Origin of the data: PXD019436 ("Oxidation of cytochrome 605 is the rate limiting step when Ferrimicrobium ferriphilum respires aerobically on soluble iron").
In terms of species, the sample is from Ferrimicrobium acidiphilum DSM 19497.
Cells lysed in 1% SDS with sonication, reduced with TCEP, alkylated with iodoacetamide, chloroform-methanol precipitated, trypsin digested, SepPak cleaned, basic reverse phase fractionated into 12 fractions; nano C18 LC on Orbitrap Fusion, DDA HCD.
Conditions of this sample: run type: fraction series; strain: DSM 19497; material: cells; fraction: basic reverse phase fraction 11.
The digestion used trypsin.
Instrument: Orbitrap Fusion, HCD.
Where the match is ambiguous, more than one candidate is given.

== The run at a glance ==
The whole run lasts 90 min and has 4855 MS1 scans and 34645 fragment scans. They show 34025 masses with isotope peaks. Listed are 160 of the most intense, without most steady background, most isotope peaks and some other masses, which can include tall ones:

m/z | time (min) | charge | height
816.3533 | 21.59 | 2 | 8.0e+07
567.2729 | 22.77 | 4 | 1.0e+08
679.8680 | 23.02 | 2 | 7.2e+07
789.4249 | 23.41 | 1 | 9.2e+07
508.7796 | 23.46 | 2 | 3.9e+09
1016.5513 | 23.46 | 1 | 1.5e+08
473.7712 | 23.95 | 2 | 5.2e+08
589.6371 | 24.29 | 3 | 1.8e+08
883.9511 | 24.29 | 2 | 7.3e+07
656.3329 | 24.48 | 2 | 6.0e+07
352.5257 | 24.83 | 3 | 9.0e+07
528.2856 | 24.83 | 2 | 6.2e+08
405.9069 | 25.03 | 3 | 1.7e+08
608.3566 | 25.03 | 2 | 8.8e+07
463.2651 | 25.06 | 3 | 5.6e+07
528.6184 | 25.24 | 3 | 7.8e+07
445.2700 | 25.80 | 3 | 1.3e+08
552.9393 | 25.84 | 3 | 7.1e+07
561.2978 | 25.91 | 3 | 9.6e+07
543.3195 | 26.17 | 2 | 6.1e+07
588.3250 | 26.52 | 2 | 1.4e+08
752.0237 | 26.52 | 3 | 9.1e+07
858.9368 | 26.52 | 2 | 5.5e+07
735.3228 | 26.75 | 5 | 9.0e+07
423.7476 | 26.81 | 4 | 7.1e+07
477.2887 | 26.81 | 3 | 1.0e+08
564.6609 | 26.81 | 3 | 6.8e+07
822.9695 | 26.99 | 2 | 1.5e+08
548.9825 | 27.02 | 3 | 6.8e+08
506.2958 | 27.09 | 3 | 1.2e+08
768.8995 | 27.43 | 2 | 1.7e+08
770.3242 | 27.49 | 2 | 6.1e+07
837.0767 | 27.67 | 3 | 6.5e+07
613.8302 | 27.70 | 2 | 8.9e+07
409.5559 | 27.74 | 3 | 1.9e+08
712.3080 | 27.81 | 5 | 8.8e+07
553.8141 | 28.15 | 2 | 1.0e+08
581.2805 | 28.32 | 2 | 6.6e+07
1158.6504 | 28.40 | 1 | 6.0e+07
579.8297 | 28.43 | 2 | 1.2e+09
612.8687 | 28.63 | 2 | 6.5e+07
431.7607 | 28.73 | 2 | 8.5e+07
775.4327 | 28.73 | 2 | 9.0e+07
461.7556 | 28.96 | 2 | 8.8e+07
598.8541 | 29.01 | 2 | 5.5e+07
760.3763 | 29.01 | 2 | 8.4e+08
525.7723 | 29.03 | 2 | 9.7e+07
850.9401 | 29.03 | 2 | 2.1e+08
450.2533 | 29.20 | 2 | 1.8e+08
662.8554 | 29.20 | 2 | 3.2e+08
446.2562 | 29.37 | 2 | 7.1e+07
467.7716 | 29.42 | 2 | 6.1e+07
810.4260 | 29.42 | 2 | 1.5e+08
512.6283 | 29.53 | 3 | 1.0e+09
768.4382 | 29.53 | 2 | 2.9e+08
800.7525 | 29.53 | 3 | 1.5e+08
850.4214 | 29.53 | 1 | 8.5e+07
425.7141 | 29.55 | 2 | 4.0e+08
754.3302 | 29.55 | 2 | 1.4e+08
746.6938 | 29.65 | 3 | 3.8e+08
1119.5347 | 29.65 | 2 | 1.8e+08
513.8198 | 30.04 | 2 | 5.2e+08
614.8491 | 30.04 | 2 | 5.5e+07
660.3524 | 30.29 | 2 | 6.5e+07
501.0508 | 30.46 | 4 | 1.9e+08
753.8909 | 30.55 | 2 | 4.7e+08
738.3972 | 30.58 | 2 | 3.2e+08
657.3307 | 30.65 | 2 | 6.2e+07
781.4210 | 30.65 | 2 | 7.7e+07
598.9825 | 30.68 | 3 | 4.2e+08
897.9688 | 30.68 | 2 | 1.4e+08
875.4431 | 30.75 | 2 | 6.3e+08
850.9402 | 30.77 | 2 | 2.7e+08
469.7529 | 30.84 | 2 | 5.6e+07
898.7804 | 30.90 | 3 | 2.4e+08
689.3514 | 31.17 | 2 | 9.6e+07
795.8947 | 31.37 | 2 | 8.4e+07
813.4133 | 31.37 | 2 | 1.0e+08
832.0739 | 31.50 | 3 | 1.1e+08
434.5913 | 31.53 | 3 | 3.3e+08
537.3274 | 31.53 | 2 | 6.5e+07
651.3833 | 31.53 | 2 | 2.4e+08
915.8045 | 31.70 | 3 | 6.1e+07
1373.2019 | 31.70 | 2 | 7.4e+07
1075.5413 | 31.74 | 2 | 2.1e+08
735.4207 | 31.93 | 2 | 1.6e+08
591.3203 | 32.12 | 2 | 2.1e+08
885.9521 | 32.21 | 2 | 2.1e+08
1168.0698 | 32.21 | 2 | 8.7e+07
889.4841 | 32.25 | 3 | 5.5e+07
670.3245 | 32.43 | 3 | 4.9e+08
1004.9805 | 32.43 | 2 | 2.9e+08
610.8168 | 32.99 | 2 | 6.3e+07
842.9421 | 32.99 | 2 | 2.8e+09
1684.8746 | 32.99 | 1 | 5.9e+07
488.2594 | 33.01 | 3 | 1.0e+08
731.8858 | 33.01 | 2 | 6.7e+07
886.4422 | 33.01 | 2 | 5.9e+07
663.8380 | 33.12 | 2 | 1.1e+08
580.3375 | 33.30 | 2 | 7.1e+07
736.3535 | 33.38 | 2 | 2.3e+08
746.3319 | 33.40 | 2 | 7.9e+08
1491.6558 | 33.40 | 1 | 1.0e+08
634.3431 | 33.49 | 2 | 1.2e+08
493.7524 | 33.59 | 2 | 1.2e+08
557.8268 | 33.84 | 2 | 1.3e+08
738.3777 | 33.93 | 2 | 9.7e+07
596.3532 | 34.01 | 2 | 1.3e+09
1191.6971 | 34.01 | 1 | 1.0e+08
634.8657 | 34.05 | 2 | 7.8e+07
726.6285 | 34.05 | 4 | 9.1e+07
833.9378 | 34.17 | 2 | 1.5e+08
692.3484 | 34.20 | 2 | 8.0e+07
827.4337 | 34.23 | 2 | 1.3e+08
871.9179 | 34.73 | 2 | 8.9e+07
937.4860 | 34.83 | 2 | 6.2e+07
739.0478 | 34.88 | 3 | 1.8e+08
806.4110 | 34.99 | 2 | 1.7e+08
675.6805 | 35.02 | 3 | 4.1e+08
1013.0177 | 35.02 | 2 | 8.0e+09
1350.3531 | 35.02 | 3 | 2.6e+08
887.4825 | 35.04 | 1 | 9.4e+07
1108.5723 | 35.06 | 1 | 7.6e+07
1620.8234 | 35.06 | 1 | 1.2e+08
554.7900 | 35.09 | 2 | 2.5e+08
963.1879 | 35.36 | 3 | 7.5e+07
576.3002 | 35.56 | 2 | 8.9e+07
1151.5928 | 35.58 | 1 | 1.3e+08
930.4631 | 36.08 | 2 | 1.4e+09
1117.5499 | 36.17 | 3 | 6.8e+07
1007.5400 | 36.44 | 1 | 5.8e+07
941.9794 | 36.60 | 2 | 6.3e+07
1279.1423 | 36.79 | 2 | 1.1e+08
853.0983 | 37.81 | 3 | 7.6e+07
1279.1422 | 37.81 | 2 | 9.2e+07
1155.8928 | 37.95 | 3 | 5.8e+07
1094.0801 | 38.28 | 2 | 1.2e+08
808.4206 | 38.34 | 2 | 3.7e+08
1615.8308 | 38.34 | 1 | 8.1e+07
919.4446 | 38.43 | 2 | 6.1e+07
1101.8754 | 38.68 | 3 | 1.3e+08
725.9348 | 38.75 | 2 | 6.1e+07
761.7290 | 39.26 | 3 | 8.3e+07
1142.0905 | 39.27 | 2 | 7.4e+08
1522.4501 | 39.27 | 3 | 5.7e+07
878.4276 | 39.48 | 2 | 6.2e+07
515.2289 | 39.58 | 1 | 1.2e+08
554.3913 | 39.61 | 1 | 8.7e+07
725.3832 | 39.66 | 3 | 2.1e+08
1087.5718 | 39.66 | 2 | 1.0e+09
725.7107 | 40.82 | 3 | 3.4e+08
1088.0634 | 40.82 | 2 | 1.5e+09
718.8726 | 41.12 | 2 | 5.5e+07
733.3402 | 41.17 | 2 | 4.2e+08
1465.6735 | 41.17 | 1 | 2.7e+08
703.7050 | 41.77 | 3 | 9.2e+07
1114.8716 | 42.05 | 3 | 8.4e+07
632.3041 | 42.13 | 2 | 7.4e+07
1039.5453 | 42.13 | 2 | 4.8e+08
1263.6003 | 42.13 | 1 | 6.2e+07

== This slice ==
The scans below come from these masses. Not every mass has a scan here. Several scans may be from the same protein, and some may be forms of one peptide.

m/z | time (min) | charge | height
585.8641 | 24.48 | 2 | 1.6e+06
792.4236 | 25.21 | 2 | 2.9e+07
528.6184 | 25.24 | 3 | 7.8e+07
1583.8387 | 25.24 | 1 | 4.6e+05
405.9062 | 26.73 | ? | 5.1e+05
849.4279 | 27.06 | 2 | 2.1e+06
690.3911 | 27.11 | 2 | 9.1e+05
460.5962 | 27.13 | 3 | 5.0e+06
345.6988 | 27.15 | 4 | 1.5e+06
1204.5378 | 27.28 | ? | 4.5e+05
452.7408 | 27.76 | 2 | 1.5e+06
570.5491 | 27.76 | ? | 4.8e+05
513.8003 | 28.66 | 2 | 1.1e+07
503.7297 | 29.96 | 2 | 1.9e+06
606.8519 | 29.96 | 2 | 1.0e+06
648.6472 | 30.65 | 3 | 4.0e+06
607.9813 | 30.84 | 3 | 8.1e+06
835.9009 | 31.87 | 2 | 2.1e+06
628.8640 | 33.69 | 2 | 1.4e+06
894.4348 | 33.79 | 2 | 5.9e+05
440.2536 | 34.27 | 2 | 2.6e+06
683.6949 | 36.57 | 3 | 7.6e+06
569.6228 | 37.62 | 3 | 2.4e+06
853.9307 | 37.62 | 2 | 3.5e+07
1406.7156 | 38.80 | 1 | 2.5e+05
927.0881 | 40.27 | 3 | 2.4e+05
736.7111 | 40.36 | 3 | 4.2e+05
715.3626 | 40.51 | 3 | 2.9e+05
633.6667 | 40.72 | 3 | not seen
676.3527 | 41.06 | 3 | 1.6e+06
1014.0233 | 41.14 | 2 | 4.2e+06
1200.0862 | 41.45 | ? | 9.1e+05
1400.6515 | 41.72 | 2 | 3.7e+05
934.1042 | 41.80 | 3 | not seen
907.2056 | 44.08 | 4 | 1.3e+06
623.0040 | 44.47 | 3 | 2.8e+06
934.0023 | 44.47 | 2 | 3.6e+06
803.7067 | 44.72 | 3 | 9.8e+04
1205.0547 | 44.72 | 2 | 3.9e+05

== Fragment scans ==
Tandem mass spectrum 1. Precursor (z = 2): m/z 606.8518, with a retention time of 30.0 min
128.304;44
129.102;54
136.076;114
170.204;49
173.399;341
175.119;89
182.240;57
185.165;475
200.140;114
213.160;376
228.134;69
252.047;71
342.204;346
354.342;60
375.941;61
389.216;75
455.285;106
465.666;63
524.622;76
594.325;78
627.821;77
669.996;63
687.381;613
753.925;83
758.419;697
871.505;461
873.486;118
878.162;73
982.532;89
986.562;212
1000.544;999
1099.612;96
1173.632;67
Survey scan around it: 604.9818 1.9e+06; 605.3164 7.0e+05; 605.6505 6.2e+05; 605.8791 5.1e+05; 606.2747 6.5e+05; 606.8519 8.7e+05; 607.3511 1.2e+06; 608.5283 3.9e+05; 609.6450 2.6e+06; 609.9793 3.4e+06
Match: IVELAGQIVDR - high, 99%
Protein: Endonuclease III (pdg, A0A0D8FTZ1)
Peak annotations:
ion	m/z
y1	175.119
a2	185.165
b2	213.160
b3	342.204
y3	389.216
b4	455.285
y6	687.381
y7	758.419
y8	871.505
y9-H2O	982.532
y9	1000.544
y10	1099.612

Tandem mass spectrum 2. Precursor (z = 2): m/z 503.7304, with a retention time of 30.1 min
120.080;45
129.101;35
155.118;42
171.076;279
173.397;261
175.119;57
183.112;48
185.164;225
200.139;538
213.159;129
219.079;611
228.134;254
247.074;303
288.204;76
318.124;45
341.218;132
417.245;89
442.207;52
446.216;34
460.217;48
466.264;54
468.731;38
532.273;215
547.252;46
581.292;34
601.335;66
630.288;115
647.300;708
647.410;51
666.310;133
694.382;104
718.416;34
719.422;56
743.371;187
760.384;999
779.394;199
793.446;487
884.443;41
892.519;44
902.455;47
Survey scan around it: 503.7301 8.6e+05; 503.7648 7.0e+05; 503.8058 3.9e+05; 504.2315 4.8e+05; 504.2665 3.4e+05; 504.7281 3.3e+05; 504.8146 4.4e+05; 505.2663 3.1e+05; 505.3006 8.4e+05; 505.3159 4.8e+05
Match: DMLDDELR - high, 99%
Protein: Large ribosomal subunit protein uL29 (rpmC, A0A0D8FWY2)
Peak annotations:
ion	m/z
y1	175.119
a2	219.079
b2	247.074
y2	288.204
y3	417.245
y7++	446.216
y4	532.273
y5	647.300
y6	760.384

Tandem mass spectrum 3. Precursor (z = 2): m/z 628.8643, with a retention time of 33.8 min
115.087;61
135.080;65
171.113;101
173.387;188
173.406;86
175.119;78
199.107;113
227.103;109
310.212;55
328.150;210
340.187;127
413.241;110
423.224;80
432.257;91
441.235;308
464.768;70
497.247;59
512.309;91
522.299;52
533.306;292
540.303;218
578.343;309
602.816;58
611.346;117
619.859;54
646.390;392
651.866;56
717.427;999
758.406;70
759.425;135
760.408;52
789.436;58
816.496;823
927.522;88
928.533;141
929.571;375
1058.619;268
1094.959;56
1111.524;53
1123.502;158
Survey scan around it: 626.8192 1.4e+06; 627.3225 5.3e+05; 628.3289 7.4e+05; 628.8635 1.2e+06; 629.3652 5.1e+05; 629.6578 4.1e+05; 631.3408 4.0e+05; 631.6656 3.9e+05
Match: TPQ(deam)LVAITGSLR - high, 99%
Protein: Gamma-aminobutyraldehyde dehydrogenase (prr, A0A0D8FY51)
Peak annotations:
ion	m/z
a2	171.113
y1	175.119
b2	199.107
internal-PQ(deam)	227.103
b3	328.150
internal-PQ(deam)L	340.187
a4	413.241
b4-H2O	423.224
y4	432.257
b4	441.235
a5	512.309
b5-H2O	522.299
y5	533.306
b5	540.303
y11++	578.343
b6	611.346
precursor-H2O++	619.859
y6	646.390
y7	717.427
y8	816.496
y9	929.571
y10	1058.619

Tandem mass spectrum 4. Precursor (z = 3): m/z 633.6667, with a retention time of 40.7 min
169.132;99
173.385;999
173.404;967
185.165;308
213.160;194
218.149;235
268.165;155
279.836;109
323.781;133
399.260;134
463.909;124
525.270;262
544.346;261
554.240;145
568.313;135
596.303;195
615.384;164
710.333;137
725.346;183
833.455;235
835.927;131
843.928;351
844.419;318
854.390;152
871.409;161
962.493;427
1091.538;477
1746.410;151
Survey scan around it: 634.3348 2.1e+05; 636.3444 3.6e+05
Match: VLPVAQEAEEW(diox)ANIVAK - fairly high, 90%
Protein: Threonine--tRNA ligase (thrZ, A0A0D8FXE8)
Peak annotations:
ion	m/z
a2	185.165
b2	213.160
y2	218.149
internal-PVA	268.165
internal-PVAQE	525.270
y5	544.346
internal-PVAQEA	596.303
y6	615.384
y12++	710.333
y7	833.455
y15++	843.928
y8	962.493
y9	1091.538

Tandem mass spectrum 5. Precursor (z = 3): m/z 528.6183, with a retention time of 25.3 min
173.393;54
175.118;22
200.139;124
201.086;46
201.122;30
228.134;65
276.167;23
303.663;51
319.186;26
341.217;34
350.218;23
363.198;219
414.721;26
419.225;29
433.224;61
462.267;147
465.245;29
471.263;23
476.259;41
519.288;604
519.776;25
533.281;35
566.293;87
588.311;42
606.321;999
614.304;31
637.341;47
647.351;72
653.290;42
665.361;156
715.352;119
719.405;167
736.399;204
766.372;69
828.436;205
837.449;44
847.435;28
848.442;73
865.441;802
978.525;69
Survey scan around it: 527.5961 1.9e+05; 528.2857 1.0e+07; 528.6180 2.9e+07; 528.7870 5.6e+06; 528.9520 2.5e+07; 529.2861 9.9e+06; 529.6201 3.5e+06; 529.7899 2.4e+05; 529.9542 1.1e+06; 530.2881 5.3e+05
Match: VIHDTVAEISGVSTR - high, 99%
Protein: RNA-binding protein KhpB (khpB, A0A0D8FT43)
Peak annotations:
ion	m/z
y1	175.118
internal-AE	201.086
internal-TV	201.122
y2	276.167
y6++	303.663
b3	350.218
y3	363.198
b8++	433.224
y4	462.267
b4	465.245
y5	519.288
b10++	533.281
b5	566.293
y6-H2O	588.311
y6	606.321
b6-H2O	647.351
b6	665.361
y7	719.405
b7	736.399
a8	837.449
b8-H2O	847.435
y8	848.442
b8	865.441
b9	978.525
Probable co-eluting peptide: NLLTSHGWK, charge 2, m/z 528.29; its peaks: b2 228.134, b3 341.217, y5 614.304, y6 715.352, y7 828.436

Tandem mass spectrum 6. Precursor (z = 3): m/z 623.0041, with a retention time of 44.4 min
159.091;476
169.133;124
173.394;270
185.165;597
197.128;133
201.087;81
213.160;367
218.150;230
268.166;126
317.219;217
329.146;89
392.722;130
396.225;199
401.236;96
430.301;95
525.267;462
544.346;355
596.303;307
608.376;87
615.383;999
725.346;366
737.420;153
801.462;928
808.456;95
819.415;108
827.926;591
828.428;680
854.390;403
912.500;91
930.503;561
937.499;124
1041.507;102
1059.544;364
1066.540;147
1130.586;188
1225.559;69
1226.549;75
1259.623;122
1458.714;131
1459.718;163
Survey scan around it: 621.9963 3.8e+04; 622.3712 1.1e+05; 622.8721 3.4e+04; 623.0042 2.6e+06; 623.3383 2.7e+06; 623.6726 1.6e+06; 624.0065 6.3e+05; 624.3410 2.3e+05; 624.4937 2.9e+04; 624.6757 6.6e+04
Compared with scan 4, the neutral mass is about 31.99 Da lighter. Recurring here: that scan's b2, y2, y5 and y6. Moved by the same mass, divided by the ion's charge: that scan's y7 to 801.462, y8 to 930.503, y9 to 1059.544, y15++ to 827.926.
Match: VLPVAQEAEEWANIVAK - high, 99%
Protein: Threonine--tRNA ligase (thrZ, A0A0D8FXE8)
Peak annotations:
ion	m/z
imm W	159.091
internal-PV-CO	169.133
a2	185.165
internal-PV	197.128
internal-EA	201.087
b2	213.160
y2	218.150
internal-PVA	268.166
y3	317.219
internal-AQE	329.146
y7-NH3++	392.722
internal-PVAQ	396.225
y7++	401.236
y4	430.301
internal-PVAQE	525.267
y5	544.346
internal-PVAQEA	596.303
b6	608.376
y6	615.383
b7	737.420
y7	801.462
b8	808.456
y15-NH3++	819.415
y15++	827.926
y15++ isotope	828.428
y8-H2O	912.500
y8	930.503
b9	937.499
y9	1059.544
b10	1066.540
y10	1130.586
y11	1259.623
y13	1458.714
y13 isotope	1459.718

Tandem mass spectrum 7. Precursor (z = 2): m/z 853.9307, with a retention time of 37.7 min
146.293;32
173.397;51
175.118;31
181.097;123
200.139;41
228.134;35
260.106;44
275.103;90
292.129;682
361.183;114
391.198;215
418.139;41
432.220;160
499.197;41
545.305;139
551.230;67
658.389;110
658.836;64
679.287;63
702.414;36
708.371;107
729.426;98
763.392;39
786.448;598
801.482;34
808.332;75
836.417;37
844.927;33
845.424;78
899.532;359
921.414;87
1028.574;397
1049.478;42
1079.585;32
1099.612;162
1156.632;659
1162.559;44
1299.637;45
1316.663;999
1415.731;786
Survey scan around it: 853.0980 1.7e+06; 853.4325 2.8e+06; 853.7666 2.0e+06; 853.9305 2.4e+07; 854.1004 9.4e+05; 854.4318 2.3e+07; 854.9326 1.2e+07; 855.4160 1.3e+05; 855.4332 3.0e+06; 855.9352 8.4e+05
Match: YQVC(cam)GAELGALLAGER - high, 99%
Protein: Ribonuclease D (rnd, A0A0D8FRB8)
Peak annotations:
ion	m/z
y1	175.118
internal-QV-CO	200.139
internal-QV	228.134
internal-VC(cam)	260.106
b2-NH3	275.103
b2	292.129
y3	361.183
b3	391.198
internal-C(cam)GAE	418.139
y4	432.220
y5	545.305
b4	551.230
y6	658.389
y13++	658.836
b6	679.287
y14++	708.371
y7	729.426
y15-H2O++	763.392
y8	786.448
b7	808.332
precursor-H2O++	844.927
precursor-NH3++	845.424
y9	899.532
b8	921.414
y10	1028.574
b10	1049.478
y11	1099.612
y12	1156.632
b11	1162.559
y13-NH3	1299.637
y13	1316.663
y14	1415.731

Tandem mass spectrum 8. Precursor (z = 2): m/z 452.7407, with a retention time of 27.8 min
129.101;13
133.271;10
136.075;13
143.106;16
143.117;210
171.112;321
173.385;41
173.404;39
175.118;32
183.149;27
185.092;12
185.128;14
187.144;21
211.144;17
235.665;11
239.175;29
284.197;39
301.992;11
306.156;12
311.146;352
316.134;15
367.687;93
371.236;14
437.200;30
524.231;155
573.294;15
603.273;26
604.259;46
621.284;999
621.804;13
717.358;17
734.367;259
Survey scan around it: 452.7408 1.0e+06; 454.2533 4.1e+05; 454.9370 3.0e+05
Match: AVLPSMMR - high, 99%
Protein: 3-oxoacyl-[acyl-carrier-protein] reductase FabG1 (fabG12, A0A0D8FS18)
Peak annotations:
ion	m/z
a2	143.117
b2	171.112
y1	175.118
internal-LP-CO	183.149
internal-PS	185.092
internal-LP	211.144
b3	284.197
y2	306.156
y5++	311.146
internal-PSM	316.134
y6++	367.687
y3	437.200
y4	524.231
y5-H2O	603.273
y5-NH3	604.259
y5	621.284
y6	734.367

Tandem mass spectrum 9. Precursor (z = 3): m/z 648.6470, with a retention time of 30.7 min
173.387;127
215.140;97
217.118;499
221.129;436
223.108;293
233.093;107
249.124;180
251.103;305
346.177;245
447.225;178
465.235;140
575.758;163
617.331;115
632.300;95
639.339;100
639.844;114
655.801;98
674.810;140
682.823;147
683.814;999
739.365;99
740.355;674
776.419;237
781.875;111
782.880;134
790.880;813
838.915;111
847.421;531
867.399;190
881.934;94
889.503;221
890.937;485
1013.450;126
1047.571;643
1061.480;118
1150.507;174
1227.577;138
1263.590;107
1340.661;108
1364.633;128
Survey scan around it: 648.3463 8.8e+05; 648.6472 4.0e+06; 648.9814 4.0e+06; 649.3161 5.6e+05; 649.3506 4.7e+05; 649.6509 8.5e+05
Match: YSLTIGTFGHGGDGNLHPT - fairly high, 90%
Protein: Putative FAD-linked oxidoreductase (FEAC_02110, A0A0D8FY07)
Peak annotations:
ion	m/z
internal-LT	215.140
y2	217.118
internal-TF-CO	221.129
a2	223.108
b2-H2O	233.093
internal-TF	249.124
b2	251.103
b3-H2O	346.177
b4-H2O	447.225
b4	465.235
b6-H2O	617.331
y14-H2O++	674.810
y14++	683.814
y15++	740.355
y16-H2O++	781.875
y16++	790.880
y17-NH3++	838.915
y17++	847.421
y9	867.399
y18-H2O++	881.934
y18++	890.937
y11	1061.480

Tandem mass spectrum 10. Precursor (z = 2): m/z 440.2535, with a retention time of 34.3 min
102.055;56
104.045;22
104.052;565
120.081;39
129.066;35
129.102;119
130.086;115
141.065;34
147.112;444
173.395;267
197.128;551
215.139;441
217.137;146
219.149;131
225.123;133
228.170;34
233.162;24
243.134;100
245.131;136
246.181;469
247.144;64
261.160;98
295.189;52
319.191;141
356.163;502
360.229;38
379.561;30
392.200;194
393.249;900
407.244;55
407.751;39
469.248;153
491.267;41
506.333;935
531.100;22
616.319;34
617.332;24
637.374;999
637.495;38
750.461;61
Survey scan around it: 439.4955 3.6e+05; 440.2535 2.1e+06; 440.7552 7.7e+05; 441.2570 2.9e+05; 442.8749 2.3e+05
Match: ELMLFVK - high, 99%
Protein: ABC1 atypical kinase-like domain-containing protein (ubiB1, A0A0D8FSK2)
Peak annotations:
ion	m/z
a1	102.055
imm M	104.052
imm F	120.081
y1-H2O	129.102
y1-NH3	130.086
y1	147.112
a2	215.139
internal-LM-CO	217.137
internal-FV-CO	219.149
b2-H2O	225.123
y2-H2O	228.170
b2	243.134
internal-LM	245.131
y2	246.181
internal-FV	247.144
internal-LF	261.160
y5++	319.191
b3-H2O	356.163
internal-LFV	360.229
internal-MLF	392.200
y3	393.249
b4-H2O	469.248
internal-MLFV	491.267
y4	506.333
b5-H2O	616.319
y5	637.374
y6	750.461

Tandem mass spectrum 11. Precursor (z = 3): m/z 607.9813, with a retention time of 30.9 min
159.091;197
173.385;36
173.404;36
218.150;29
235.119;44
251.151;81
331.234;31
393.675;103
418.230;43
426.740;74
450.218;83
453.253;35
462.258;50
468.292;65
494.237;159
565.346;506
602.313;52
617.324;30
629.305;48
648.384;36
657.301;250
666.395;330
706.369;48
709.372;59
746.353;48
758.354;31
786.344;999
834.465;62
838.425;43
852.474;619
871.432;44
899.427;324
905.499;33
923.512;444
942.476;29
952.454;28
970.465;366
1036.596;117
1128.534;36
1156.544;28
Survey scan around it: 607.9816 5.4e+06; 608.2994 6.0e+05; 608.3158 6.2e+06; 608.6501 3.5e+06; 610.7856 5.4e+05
Match: HLDAGYELAWTPHLAK - high, 99%
Protein: Threonine--tRNA ligase (thrZ, A0A0D8FXE8)
Peak annotations:
ion	m/z
imm W	159.091
y2	218.150
internal-PH	235.119
b2	251.151
y3	331.234
b7++	393.675
y7-NH3++	418.230
y7++	426.740
b8++	450.218
y8-H2O++	453.253
y8++	462.258
y4	468.292
b5	494.237
y5	565.346
precursor-NH3+++	602.313
b11++	629.305
y6-H2O	648.384
b6	657.301
y6	666.395
b13++	746.353
a7	758.354
b7	786.344
y7-H2O	834.465
y7	852.474
a8	871.432
b8	899.427
y8-H2O	905.499
y8	923.512
a9	942.476
b9-H2O	952.454
b9	970.465
y9	1036.596
b10	1156.544

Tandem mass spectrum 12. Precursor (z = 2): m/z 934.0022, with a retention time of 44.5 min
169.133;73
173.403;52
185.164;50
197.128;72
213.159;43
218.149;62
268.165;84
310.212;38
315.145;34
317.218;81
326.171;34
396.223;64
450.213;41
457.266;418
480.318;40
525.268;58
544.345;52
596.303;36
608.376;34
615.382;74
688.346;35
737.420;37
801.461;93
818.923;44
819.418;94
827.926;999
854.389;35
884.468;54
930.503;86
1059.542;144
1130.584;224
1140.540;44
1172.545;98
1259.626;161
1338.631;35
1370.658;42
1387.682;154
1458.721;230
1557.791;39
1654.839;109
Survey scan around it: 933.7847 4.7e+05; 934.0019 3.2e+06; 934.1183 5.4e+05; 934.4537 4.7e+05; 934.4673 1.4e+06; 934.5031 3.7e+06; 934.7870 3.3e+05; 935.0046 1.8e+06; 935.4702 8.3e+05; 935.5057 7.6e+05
The same neutral mass as scan 6, at another charge and at about the same time. The peaks in common include scan 6's y6, y7, y8, y9, y10, y11, y13 and y15++.
Match: VLPVAQEAEEWANIVAK - high, 99%
Protein: Threonine--tRNA ligase (thrZ, A0A0D8FXE8)
Peak annotations:
ion	m/z
internal-PV-CO	169.133
a2	185.164
internal-PV	197.128
b2	213.159
y2	218.149
internal-PVA	268.165
b3	310.212
y3	317.218
internal-PVAQ	396.223
b5	480.318
internal-PVAQE	525.268
y5	544.345
internal-PVAQEA	596.303
b6	608.376
y6	615.382
b7	737.420
y7	801.461
y15-H2O++	818.923
y15-NH3++	819.418
y15++	827.926
y16++	884.468
y8	930.503
y9	1059.542
y10	1130.584
y11	1259.626
y12-NH3	1370.658
y12	1387.682
y13	1458.721
y14	1557.791
y15	1654.839

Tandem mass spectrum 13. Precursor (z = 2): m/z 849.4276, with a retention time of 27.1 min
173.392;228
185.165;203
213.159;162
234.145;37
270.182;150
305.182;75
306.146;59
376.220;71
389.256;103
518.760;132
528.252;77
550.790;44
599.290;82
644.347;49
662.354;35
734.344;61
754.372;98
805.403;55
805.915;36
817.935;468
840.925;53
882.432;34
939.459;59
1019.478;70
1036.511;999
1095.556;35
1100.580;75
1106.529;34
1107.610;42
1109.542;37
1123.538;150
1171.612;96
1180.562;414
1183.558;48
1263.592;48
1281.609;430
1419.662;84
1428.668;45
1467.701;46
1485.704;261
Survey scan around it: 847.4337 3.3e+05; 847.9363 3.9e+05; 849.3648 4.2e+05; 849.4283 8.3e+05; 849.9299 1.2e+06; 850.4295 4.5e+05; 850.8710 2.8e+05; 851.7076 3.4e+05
Match: IVGFTGSPGQTNYAASK - high, 99%
Protein: 3-oxoacyl-[acyl-carrier-protein] reductase FabG1 (fabG12, A0A0D8FS18)
Peak annotations:
ion	m/z
a2	185.165
b2	213.159
y2	234.145
b3	270.182
y3	305.182
internal-GFT	306.146
y4	376.220
y10++	518.760
b7-H2O	644.347
b7	662.354
y15-H2O++	734.344
y7	754.372
precursor-NH3++	840.925
y8	882.432
y9	939.459
y10-NH3	1019.478
y10	1036.511
y11-NH3	1106.529
y11	1123.538
y12	1180.562
y13-H2O	1263.592
y13	1281.609
y14	1428.668
y15-H2O	1467.701
y15	1485.704

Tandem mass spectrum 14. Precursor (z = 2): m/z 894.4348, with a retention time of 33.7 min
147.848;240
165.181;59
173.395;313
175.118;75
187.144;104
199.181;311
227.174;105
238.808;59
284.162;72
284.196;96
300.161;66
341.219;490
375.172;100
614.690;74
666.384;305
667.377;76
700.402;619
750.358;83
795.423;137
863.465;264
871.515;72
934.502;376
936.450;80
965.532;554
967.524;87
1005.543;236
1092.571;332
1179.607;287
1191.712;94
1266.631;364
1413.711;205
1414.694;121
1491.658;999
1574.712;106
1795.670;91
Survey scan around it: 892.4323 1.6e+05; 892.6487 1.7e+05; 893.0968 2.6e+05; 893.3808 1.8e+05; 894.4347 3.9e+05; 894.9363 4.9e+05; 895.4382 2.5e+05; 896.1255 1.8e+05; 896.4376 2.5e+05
Match: TIC(cam)FSSSAAYPVSLQ(deam)R - fairly high, 90%
Protein: dTDP-glucose 4,6-dehydratase (rfbB, A0A0D8FUD2)
Peak annotations:
ion	m/z
y1	175.118
a2	187.144
internal-PVS	284.162
b3	375.172
y6	700.402
y7	863.465
y8	934.502
y9	1005.543
y10	1092.571
y11	1179.607
y12	1266.631
y13	1413.711

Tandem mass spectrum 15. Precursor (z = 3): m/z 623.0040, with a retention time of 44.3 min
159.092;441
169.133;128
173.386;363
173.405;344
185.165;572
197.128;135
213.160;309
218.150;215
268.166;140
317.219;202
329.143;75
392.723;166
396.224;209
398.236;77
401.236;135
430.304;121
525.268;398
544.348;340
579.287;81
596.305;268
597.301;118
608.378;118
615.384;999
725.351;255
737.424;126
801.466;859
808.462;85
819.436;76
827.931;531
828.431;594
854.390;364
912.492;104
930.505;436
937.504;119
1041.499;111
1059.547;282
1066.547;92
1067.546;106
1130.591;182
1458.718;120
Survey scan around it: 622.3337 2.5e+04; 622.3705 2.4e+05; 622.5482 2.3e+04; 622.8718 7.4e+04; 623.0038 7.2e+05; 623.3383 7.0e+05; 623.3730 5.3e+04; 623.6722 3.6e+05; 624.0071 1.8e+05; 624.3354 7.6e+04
The same precursor as scan 6 and at about the same time. Recurring here: that scan's y6, y7, y7++, y8, y9, y10, y13 and y15++.
Match: VLPVAQEAEEWANIVAK - high, 99%
Protein: Threonine--tRNA ligase (thrZ, A0A0D8FXE8)
Peak annotations:
ion	m/z
imm W	159.092
internal-PV-CO	169.133
a2	185.165
internal-PV	197.128
b2	213.160
y2	218.150
internal-PVA	268.166
y3	317.219
y7-NH3++	392.723
internal-PVAQ	396.224
y7++	401.236
y4	430.304
internal-PVAQE	525.268
y5	544.348
internal-PVAQEA	596.305
b6	608.378
y6	615.384
b7	737.424
y7	801.466
b8	808.462
y15++	827.931
y15++ isotope	828.431
y8-H2O	912.492
y8	930.505
b9	937.504
y9	1059.547
b10	1066.547
b10 isotope	1067.546
y10	1130.591
y13	1458.718

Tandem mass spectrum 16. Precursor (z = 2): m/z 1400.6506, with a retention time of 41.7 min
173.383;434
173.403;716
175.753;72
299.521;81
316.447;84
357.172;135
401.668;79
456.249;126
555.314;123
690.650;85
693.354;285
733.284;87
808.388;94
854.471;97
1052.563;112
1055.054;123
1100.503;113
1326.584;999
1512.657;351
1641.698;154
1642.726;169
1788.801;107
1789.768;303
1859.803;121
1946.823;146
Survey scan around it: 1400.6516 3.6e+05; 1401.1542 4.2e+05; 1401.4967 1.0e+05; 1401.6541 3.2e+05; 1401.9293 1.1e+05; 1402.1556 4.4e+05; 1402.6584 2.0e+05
Match: VLDQVLGESAFEWPEYEDGSSVSTR - fairly high, 90%
Protein: Transketolase (tkt1, A0A0D8FXP6)
Peak annotations:
ion	m/z
b4	456.249
b5	555.314
y7	693.354
y8	808.388
b8	854.471
y10	1100.503
y12	1326.584
y13	1512.657
y14	1641.698
y15	1788.801
y16	1859.803
y17	1946.823

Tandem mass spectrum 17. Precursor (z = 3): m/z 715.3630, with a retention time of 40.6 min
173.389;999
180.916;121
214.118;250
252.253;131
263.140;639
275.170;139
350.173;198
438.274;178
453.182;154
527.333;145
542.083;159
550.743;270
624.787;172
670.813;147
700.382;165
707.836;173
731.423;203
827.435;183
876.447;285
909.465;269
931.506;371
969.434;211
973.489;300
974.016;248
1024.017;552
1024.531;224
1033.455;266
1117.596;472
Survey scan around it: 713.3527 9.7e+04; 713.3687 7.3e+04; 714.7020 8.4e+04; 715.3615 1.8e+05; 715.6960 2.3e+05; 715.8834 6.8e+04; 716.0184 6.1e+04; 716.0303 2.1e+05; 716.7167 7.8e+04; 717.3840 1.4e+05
Match: PTQMRPEEMIAEIQELTK - fairly high, 90%
Protein: ABC1 atypical kinase-like domain-containing protein (ubiB1, A0A0D8FSK2)
Peak annotations:
ion	m/z
b9++	550.743
y6	731.423
y15++	909.465
y8	931.506
b8	969.434
y16++	973.489
y17++	1024.017

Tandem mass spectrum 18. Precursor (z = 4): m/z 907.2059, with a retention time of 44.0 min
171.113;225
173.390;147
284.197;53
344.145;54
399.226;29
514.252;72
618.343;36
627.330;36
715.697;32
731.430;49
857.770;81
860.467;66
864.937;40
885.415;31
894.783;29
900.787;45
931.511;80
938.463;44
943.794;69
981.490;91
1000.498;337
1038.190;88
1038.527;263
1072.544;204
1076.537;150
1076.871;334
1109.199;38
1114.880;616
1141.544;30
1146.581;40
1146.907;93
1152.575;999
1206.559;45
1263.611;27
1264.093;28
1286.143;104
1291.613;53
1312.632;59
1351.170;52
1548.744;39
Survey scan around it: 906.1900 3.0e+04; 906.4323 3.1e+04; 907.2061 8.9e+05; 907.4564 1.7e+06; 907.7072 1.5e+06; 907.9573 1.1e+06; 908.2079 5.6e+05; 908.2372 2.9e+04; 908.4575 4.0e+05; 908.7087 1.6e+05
Relative to scan 17, this peptide measures about 1481.73 Da heavier. The peaks in common include scan 17's y6 and y8. Shifted by that mass, divided by the ion's charge: scan 17's b9++ to 1291.613 (b23++ here).
Match: AVIDDLGLEEPSKDPTQMRPEEMIAEIQELTK - high, 99%
Protein: ABC1 atypical kinase-like domain-containing protein (ubiB1, A0A0D8FSK2)
Peak annotations:
ion	m/z
b2	171.113
b3	284.197
internal-IDD	344.145
b4	399.226
b5	514.252
y5	618.343
b6	627.330
y6	731.430
y22+++	857.770
y7	860.467
y23+++	900.787
y8	931.511
y24+++	943.794
y25+++	981.490
y26+++	1000.498
y27+++	1038.190
y27+++ isotope	1038.527
y18++	1072.544
y28+++	1076.537
y28+++ isotope	1076.871
y29+++	1114.880
b11	1152.575
y22++	1286.143
b23++	1291.613

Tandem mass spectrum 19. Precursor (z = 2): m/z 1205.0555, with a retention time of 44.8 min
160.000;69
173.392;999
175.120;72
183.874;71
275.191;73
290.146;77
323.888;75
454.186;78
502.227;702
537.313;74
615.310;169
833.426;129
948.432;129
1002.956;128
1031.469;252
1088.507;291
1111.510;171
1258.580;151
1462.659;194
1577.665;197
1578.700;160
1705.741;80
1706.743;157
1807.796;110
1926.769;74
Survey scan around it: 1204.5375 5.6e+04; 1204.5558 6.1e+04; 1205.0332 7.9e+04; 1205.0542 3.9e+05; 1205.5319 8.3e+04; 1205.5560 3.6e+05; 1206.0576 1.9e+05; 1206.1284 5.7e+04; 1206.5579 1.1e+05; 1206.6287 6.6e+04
Match: YAIGPTTQDGFFYDFALPDDR - high, 99%
Protein: Threonine--tRNA ligase (thrZ, A0A0D8FXE8)
Peak annotations:
ion	m/z
y1	175.120
y2	290.146
y4	502.227
y5	615.310
y7	833.426
y8	948.432
y17++	1002.956
y18++	1031.469
y9	1111.510
y10	1258.580
y12	1462.659
y14	1705.741
b15-NH3	1706.743

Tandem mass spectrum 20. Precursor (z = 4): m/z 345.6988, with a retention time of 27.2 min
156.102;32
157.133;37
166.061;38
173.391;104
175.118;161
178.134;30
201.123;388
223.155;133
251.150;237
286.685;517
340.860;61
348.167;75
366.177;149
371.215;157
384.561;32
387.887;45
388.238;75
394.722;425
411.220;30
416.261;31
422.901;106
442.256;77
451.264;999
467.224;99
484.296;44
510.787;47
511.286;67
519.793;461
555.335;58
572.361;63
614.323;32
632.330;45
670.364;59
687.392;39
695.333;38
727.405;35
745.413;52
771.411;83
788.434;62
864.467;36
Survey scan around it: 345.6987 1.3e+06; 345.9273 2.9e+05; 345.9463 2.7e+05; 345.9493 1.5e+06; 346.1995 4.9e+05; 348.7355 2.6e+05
Match: IDIHLTDAIGRR - high, 99%
Protein: Threonine--tRNA ligase (thrZ, A0A0D8FXE8)
Peak annotations:
ion	m/z
y1	175.118
a2	201.123
internal-IH-CO	223.155
internal-IH	251.150
y5++	286.685
internal-DIH	366.177
y3-NH3	371.215
y10+++	384.561
y3	388.238
y7++	394.722
y11+++	422.901
y8-H2O++	442.256
y8++	451.264
internal-HLTD	467.224
y4-NH3	484.296
y9-H2O++	510.787
y9-NH3++	511.286
y9++	519.793
y5-NH3	555.335
y5	572.361
y6-NH3	670.364
y6	687.392
y7-NH3	771.411
y7	788.434

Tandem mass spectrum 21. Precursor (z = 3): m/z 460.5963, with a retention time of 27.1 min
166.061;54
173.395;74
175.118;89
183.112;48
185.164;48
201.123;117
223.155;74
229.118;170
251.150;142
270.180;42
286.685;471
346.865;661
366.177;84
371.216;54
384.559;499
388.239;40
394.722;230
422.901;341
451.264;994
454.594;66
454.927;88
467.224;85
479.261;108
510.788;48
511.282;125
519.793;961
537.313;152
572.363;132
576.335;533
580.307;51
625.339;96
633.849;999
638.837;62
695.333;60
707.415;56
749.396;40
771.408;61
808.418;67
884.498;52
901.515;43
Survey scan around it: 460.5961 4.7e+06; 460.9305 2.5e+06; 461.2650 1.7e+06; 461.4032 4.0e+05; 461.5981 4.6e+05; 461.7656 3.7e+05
Same neutral mass as scan 20, in a different charge state and at about the same time. The peaks in common include that scan's y3, y5, y5++, y7++, y8++, y9++, y10+++ and y11+++.
Match: IDIHLTDAIGRR - high, 99%
Protein: Threonine--tRNA ligase (thrZ, A0A0D8FXE8)
Peak annotations:
ion	m/z
y1	175.118
a2	201.123
internal-IH-CO	223.155
b2	229.118
internal-IH	251.150
y5++	286.685
y9+++	346.865
internal-DIH	366.177
y3-NH3	371.216
y10+++	384.559
y3	388.239
y7++	394.722
y11+++	422.901
y8++	451.264
precursor-H2O+++	454.594
precursor-H2O+++ isotope	454.927
internal-HLTD	467.224
b4	479.261
y9-H2O++	510.788
y9-NH3++	511.282
y9++	519.793
y5	572.363
y10++	576.335
y11-NH3++	625.339
y11++	633.849
y7-NH3	771.408
b7	808.418
y8-NH3	884.498
y8	901.515

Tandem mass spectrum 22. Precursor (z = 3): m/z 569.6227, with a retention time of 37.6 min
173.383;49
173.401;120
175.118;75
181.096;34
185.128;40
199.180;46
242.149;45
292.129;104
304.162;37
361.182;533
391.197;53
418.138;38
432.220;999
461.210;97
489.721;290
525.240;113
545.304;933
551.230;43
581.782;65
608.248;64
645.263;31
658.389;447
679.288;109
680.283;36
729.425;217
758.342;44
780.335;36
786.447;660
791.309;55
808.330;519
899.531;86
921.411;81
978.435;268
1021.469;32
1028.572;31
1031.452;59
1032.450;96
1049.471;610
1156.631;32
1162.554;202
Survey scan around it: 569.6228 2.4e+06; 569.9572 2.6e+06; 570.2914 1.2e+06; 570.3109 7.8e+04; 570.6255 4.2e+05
Same neutral mass as scan 7, at another charge and at about the same time. Shared peaks include scan 7's y4, y5, y6, y7, y8, y9, y10 and y12.
Match: YQVC(cam)GAELGALLAGER - high, 99%
Protein: Ribonuclease D (rnd, A0A0D8FRB8)
Peak annotations:
ion	m/z
y1	175.118
y3++	181.096
internal-AL	185.128
internal-LGA	242.149
b2	292.129
y2	304.162
y3	361.182
b3	391.197
internal-C(cam)GAE	418.138
y4	432.220
y5	545.304
b4	551.230
b5	608.248
y6	658.389
b6	679.288
y7	729.425
a7	780.335
y8	786.447
b7-NH3	791.309
b7	808.330
y9	899.531
b8	921.411
b9	978.435
y10	1028.572
b10-H2O	1031.452
b10-NH3	1032.450
b10	1049.471
y12	1156.631
b11	1162.554

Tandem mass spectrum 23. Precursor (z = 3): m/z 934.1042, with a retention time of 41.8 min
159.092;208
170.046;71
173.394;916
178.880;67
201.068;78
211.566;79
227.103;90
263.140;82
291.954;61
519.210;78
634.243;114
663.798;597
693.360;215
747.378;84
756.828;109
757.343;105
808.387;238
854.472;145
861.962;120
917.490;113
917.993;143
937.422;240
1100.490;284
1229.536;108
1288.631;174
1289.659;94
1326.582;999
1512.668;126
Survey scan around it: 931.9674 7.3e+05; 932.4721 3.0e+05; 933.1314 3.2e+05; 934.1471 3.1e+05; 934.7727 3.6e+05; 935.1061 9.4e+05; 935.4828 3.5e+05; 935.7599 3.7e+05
The same neutral mass as scan 16, at another charge and at about the same time. The peaks in common include scan 16's b8, y7, y8, y10, y12 and y13.
Match: VLDQVLGESAFEWPEYEDGSSVSTR - fairly high, 90%
Protein: Transketolase (tkt1, A0A0D8FXP6)
Peak annotations:
ion	m/z
imm W	159.092
internal-PE	227.103
internal-PEYE	519.210
internal-PEYED	634.243
y12++	663.798
y7	693.360
y13++	756.828
y8	808.387
b8	854.472
y9	937.422
y10	1100.490
y11	1229.536
b12	1288.631
y12	1326.582
y13	1512.668

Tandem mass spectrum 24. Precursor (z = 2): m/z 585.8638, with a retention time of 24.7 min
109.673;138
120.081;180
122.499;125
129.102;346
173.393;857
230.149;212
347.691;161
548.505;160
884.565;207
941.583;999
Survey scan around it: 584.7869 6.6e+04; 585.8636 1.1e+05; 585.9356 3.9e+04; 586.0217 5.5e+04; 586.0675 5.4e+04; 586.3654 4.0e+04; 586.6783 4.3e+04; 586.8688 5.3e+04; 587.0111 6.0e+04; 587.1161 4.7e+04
Match: TKGPTVLVLSR - low, 60%
Protein: Transketolase (tkt1, A0A0D8FXP6), if the peptide is right
Peak annotations:
ion	m/z
b2	230.149
y8	884.565
y9	941.583

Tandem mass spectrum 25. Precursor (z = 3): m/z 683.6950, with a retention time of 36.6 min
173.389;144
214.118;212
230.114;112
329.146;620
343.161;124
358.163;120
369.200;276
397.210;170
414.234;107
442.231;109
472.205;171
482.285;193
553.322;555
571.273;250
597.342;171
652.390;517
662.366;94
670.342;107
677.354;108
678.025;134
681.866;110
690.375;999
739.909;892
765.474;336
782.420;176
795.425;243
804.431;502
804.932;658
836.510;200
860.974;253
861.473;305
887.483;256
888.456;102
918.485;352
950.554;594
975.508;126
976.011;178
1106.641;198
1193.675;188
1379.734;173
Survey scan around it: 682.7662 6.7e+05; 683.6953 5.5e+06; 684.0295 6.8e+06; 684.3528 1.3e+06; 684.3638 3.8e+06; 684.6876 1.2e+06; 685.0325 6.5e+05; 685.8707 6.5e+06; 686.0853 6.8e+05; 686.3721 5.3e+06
Match: VNDLEVGESGVNALVALGHR - high, 99%
Protein: D-aminopeptidase (dppA, A0A0D8FT29)
Peak annotations:
ion	m/z
b2	214.118
b3	329.146
internal-NDL	343.161
internal-DLE	358.163
y3	369.200
a4	414.234
b4	442.231
internal-NDLE	472.205
y4	482.285
y5	553.322
b5	571.273
y12++	597.342
y6	652.390
b6	670.342
precursor-NH3+++	678.025
y14-NH3++	681.866
y14++	690.375
y15++	739.909
y7	765.474
y16-H2O++	795.425
y16++	804.431
y16++ isotope	804.932
y8	836.510
y17++	860.974
y17++ isotope	861.473
y18++	918.485
y9	950.554
y19++	975.508
y19++ isotope	976.011
y11	1106.641
y12	1193.675
y14	1379.734

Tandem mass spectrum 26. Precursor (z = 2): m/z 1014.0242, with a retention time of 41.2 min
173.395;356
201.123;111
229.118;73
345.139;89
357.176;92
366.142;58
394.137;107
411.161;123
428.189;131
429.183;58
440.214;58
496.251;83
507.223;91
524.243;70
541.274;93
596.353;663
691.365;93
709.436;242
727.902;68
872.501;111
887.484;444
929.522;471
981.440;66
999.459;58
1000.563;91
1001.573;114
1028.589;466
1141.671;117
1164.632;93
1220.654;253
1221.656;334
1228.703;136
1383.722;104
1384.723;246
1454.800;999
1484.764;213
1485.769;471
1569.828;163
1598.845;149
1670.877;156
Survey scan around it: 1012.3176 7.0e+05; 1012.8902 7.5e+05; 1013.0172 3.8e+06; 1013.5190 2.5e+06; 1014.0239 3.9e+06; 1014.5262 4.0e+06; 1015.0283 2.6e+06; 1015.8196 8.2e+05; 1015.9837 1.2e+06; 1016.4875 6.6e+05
Match: DLQTDPESIVGYLPGPAVR - high, 99%
Protein: Uncharacterized protein (FEAC_13880, A0A0D8FUV0)
Peak annotations:
ion	m/z
a2	201.123
b2	229.118
internal-QTD	345.139
b3	357.176
b4-H2O	440.214
y6	596.353
y7	709.436
y14++	727.902
y8	872.501
y9	929.522
b9	999.459
y10	1028.589
y11	1141.671
y12	1228.703
y14	1454.800
y15	1569.828
y16	1670.877

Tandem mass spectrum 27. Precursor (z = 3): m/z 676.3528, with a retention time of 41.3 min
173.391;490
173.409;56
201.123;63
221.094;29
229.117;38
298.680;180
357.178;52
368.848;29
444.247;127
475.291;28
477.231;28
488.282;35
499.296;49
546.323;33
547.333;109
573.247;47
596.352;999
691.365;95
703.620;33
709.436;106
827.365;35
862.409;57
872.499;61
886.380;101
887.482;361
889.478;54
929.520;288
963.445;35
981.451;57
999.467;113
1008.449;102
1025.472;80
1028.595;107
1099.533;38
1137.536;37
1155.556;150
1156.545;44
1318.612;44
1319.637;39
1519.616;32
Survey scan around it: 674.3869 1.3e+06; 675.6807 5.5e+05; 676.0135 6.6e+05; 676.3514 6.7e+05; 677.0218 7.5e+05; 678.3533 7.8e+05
The same neutral mass as scan 26, at another charge and at about the same time. Shared peaks include scan 26's b2, b3, b9, y6, y7, y8, y9 and y10.
Match: DLQTDPESIVGYLPGPAVR - high, 99%
Protein: Uncharacterized protein (FEAC_13880, A0A0D8FUV0)
Peak annotations:
ion	m/z
a2	201.123
internal-GY	221.094
b2	229.117
y6++	298.680
b3	357.178
y5	499.296
b5	573.247
y6	596.352
y7	709.436
y8	872.499
b8	886.380
y9	929.520
b9-H2O	981.451
b9	999.467
y10	1028.595
b11-H2O	1137.536
b11	1155.556
b12	1318.612

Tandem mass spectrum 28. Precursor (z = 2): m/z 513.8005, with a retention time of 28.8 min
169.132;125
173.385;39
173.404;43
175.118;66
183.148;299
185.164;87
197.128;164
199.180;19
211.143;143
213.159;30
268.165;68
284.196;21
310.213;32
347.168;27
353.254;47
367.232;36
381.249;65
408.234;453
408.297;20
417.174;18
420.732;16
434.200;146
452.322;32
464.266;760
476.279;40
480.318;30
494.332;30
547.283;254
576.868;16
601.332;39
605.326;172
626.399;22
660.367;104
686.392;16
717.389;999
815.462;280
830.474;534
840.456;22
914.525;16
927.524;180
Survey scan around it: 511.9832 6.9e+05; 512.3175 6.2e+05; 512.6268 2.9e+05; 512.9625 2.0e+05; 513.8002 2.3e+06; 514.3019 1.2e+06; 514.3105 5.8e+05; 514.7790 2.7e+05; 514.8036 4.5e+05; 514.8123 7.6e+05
Match: VPIGLISGDR - high, 99%
Protein: D-aminopeptidase (dppA, A0A0D8FT29)
Peak annotations:
ion	m/z
a2	169.132
y1	175.118
internal-PI-CO	183.148
b2	197.128
internal-PI	211.143
internal-PIG	268.165
internal-IGL	284.196
b3	310.213
y3	347.168
b4	367.232
internal-PIGL	381.249
y4-NH3	417.174
y4	434.200
a5	452.322
y9++	464.266
b5	480.318
internal-PIGLI	494.332
y5	547.283
y6	660.367
y7	717.389
y8	830.474
y9	927.524

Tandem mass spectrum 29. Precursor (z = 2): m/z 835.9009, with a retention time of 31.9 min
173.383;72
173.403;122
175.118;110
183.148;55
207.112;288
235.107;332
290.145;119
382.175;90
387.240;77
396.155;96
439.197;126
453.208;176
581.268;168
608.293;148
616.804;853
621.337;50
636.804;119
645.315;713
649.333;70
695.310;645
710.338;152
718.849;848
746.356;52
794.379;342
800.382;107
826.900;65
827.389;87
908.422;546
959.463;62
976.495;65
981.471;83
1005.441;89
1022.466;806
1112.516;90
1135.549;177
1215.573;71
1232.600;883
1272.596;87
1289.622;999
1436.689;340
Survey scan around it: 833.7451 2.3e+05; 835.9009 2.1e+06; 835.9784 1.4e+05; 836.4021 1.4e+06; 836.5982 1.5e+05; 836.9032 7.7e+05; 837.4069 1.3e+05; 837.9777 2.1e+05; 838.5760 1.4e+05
Match: AYFGPLNNVNQYDR - high, 99%
Protein: Gamma-aminobutyraldehyde dehydrogenase (prr, A0A0D8FY51)
Peak annotations:
ion	m/z
y1	175.118
a2	207.112
b2	235.107
y2	290.145
b3	382.175
b4	439.197
y3	453.208
y4	581.268
y10-NH3++	608.293
y10++	616.804
a6	621.337
y11-NH3++	636.804
y11++	645.315
b6	649.333
y5	695.310
y12-NH3++	710.338
y12++	718.849
b7-NH3	746.356
y6	794.379
y13++	800.382
precursor-H2O++	826.900
precursor-NH3++	827.389
y7	908.422
b9-NH3	959.463
b9	976.495
y8-NH3	1005.441
y8	1022.466
y9	1135.549
y10-NH3	1215.573
y10	1232.600
y11-NH3	1272.596
y11	1289.622
y12	1436.689

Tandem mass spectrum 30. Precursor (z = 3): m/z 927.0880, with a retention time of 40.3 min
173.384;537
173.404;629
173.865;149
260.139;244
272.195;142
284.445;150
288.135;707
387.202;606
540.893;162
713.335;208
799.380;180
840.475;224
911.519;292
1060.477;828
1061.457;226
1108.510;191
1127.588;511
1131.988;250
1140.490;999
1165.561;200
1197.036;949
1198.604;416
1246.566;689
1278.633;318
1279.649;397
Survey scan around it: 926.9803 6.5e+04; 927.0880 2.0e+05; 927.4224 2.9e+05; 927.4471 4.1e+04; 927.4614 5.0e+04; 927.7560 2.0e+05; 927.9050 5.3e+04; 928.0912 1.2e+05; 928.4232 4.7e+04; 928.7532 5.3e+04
Match: TWVLC(cam)GDGDMM(ox)EGIASEASSLAGHLR - low, 50%; TWVLC(cam)GDGDM(ox)MEGIASEASSLAGHLR - low, 40%
The peaks do not settle the modification site.
Protein: Transketolase (tkt1, A0A0D8FXP6)
Peak annotations (first sequence):
ion	m/z
a2	260.139
b2	288.135
b3	387.202
y8	840.475
y9	911.519
y21++	1060.477
y11	1127.588
y22-NH3++	1131.988
y22++	1140.490
y23++	1197.036
y12	1198.604
y24++	1246.566

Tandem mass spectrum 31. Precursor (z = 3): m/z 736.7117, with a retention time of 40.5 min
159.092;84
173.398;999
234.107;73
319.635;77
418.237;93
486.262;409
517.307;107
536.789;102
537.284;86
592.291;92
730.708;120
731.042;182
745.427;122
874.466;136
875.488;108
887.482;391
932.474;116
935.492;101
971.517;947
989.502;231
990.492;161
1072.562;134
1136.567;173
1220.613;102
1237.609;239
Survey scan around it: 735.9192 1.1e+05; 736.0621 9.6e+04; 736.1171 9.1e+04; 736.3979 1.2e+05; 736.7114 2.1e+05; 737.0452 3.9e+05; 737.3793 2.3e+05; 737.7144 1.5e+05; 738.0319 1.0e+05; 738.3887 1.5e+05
Match: KDEVLEAFGFTPEQ(deam)VVGSVR - fairly high, 90%
Protein: Transketolase (tkt1, A0A0D8FXP6)
Peak annotations:
ion	m/z
y4	418.237
y9++	486.262
y5	517.307
y10++	536.789
precursor-H2O+++	730.708
precursor-NH3+++	731.042
y7	745.427
y8	874.466
b8	932.474
y9	971.517
b9	989.502
y10	1072.562
b10	1136.567
b11	1237.609

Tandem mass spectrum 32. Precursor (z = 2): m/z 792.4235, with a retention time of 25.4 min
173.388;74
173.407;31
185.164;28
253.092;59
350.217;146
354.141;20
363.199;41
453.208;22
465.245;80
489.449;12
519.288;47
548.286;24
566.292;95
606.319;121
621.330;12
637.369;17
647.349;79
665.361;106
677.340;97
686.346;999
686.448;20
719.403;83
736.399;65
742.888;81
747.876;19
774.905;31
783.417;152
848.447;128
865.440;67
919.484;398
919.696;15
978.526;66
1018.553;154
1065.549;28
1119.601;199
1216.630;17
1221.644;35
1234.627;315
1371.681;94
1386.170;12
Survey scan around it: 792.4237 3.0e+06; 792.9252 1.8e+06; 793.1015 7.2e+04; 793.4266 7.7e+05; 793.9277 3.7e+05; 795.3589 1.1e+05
The same neutral mass as scan 5, at another charge and at about the same time. Recurring here: scan 5's b7, b8, b9, y3, y5, y6, y7 and y8.
Match: VIHDTVAEISGVSTR - high, 99%
Protein: RNA-binding protein KhpB (khpB, A0A0D8FT43)
Peak annotations:
ion	m/z
a2	185.164
internal-HD	253.092
b3	350.217
internal-HDT	354.141
y3	363.199
internal-HDTV	453.208
b4	465.245
y5	519.288
b5-H2O	548.286
b5	566.292
y6	606.319
a6	637.369
b6-H2O	647.349
b6	665.361
y13-H2O++	677.340
y13++	686.346
y7	719.403
b7	736.399
y14++	742.888
precursor-H2O++	783.417
y8	848.447
b8	865.440
y9	919.484
b9	978.526
y10	1018.553
b10	1065.549
y11	1119.601
b12	1221.644
y12	1234.627
y13	1371.681

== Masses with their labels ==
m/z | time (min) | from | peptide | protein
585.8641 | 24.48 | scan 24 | TKGPTVLVLSR (uncertain) | tkt1, if the peptide is right
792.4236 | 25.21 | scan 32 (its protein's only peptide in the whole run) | VIHDTVAEISGVSTR | khpB (rests on one peptide)
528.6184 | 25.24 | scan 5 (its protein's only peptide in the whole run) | VIHDTVAEISGVSTR | khpB (rests on one peptide)
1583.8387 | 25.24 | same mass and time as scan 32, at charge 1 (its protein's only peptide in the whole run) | VIHDTVAEISGVSTR | khpB (rests on one peptide)
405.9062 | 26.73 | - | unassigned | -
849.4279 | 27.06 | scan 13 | IVGFTGSPGQTNYAASK | fabG12
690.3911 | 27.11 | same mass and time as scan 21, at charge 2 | IDIHLTDAIGRR | thrZ
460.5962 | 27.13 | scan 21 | IDIHLTDAIGRR | thrZ
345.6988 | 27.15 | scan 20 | IDIHLTDAIGRR | thrZ
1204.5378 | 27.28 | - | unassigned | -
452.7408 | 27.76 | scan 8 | AVLPSMMR | fabG12
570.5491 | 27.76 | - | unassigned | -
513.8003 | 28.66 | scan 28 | VPIGLISGDR | dppA
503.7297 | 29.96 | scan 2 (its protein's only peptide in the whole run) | DMLDDELR | rpmC (rests on one peptide)
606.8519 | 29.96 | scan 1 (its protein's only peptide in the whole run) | IVELAGQIVDR | pdg (rests on one peptide)
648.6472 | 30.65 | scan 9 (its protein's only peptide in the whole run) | YSLTIGTFGHGGDGNLHPT | Putative FAD-linked oxidoreductase (A0A0D8FY07) (rests on one peptide)
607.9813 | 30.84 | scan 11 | HLDAGYELAWTPHLAK | thrZ
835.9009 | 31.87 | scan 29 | AYFGPLNNVNQYDR | prr
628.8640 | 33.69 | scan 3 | TPQ(deam)LVAITGSLR | prr
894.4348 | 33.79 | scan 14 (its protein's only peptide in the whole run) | TIC(cam)FSSSAAYPVSLQ(deam)R | rfbB (rests on one peptide)
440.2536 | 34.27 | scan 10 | ELMLFVK | ubiB1
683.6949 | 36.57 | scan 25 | VNDLEVGESGVNALVALGHR | dppA
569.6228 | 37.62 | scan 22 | YQVC(cam)GAELGALLAGER | rnd
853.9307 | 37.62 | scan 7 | YQVC(cam)GAELGALLAGER | rnd
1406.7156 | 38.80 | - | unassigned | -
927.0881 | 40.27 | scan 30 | TWVLC(cam)GDGDMM(ox)EGIASEASSLAGHLR (site uncertain) | tkt1
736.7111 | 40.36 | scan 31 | KDEVLEAFGFTPEQ(deam)VVGSVR | tkt1
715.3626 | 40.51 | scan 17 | PTQMRPEEMIAEIQELTK | ubiB1
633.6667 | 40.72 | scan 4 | VLPVAQEAEEW(diox)ANIVAK | thrZ
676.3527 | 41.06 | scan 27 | DLQTDPESIVGYLPGPAVR | Uncharacterized protein (A0A0D8FUV0)
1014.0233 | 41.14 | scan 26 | DLQTDPESIVGYLPGPAVR | Uncharacterized protein (A0A0D8FUV0)
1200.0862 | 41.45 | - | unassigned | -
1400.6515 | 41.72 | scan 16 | VLDQVLGESAFEWPEYEDGSSVSTR | tkt1
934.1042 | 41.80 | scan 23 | VLDQVLGESAFEWPEYEDGSSVSTR | tkt1
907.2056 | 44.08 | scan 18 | AVIDDLGLEEPSKDPTQMRPEEMIAEIQELTK | ubiB1
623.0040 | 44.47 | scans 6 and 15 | VLPVAQEAEEWANIVAK | thrZ
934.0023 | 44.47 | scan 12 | VLPVAQEAEEWANIVAK | thrZ
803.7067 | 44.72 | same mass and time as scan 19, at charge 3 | YAIGPTTQDGFFYDFALPDDR | thrZ
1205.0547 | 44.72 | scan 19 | YAIGPTTQDGFFYDFALPDDR | thrZ

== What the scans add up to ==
- Scans 3 and 29: 2 peptides of Gamma-aminobutyraldehyde dehydrogenase (prr, A0A0D8FY51). These scans cover residues 218-229 and 319-332 of its 477 residues.
- Scans 4, 6, 11, 12, 15, 19, 20 and 21: 4 peptides of Threonine--tRNA ligase (thrZ, A0A0D8FXE8). These scans cover residues 87-107, 284-299, 467-478 and 545-561 of its 643 residues.
- Scans 8 and 13: 2 peptides of 3-oxoacyl-[acyl-carrier-protein] reductase FabG1 (fabG12, A0A0D8FS18). These scans cover residues 111-118 and 130-146 of its 236 residues.
- Scans 10, 17 and 18: 3 peptides of ABC1 atypical kinase-like domain-containing protein (ubiB1, A0A0D8FSK2). These scans cover residues 401-432 and 444-450 of its 542 residues.
- Scans 16, 23, 30 and 31: 3 peptides of Transketolase (tkt1, A0A0D8FXP6). These scans cover residues 162-187, 339-363 and 636-655 of its 661 residues. Scan 24 may belong here too.
- Scans 25 and 28: 2 peptides of D-aminopeptidase (dppA, A0A0D8FT29). These scans cover residues 128-157 of its 275 residues.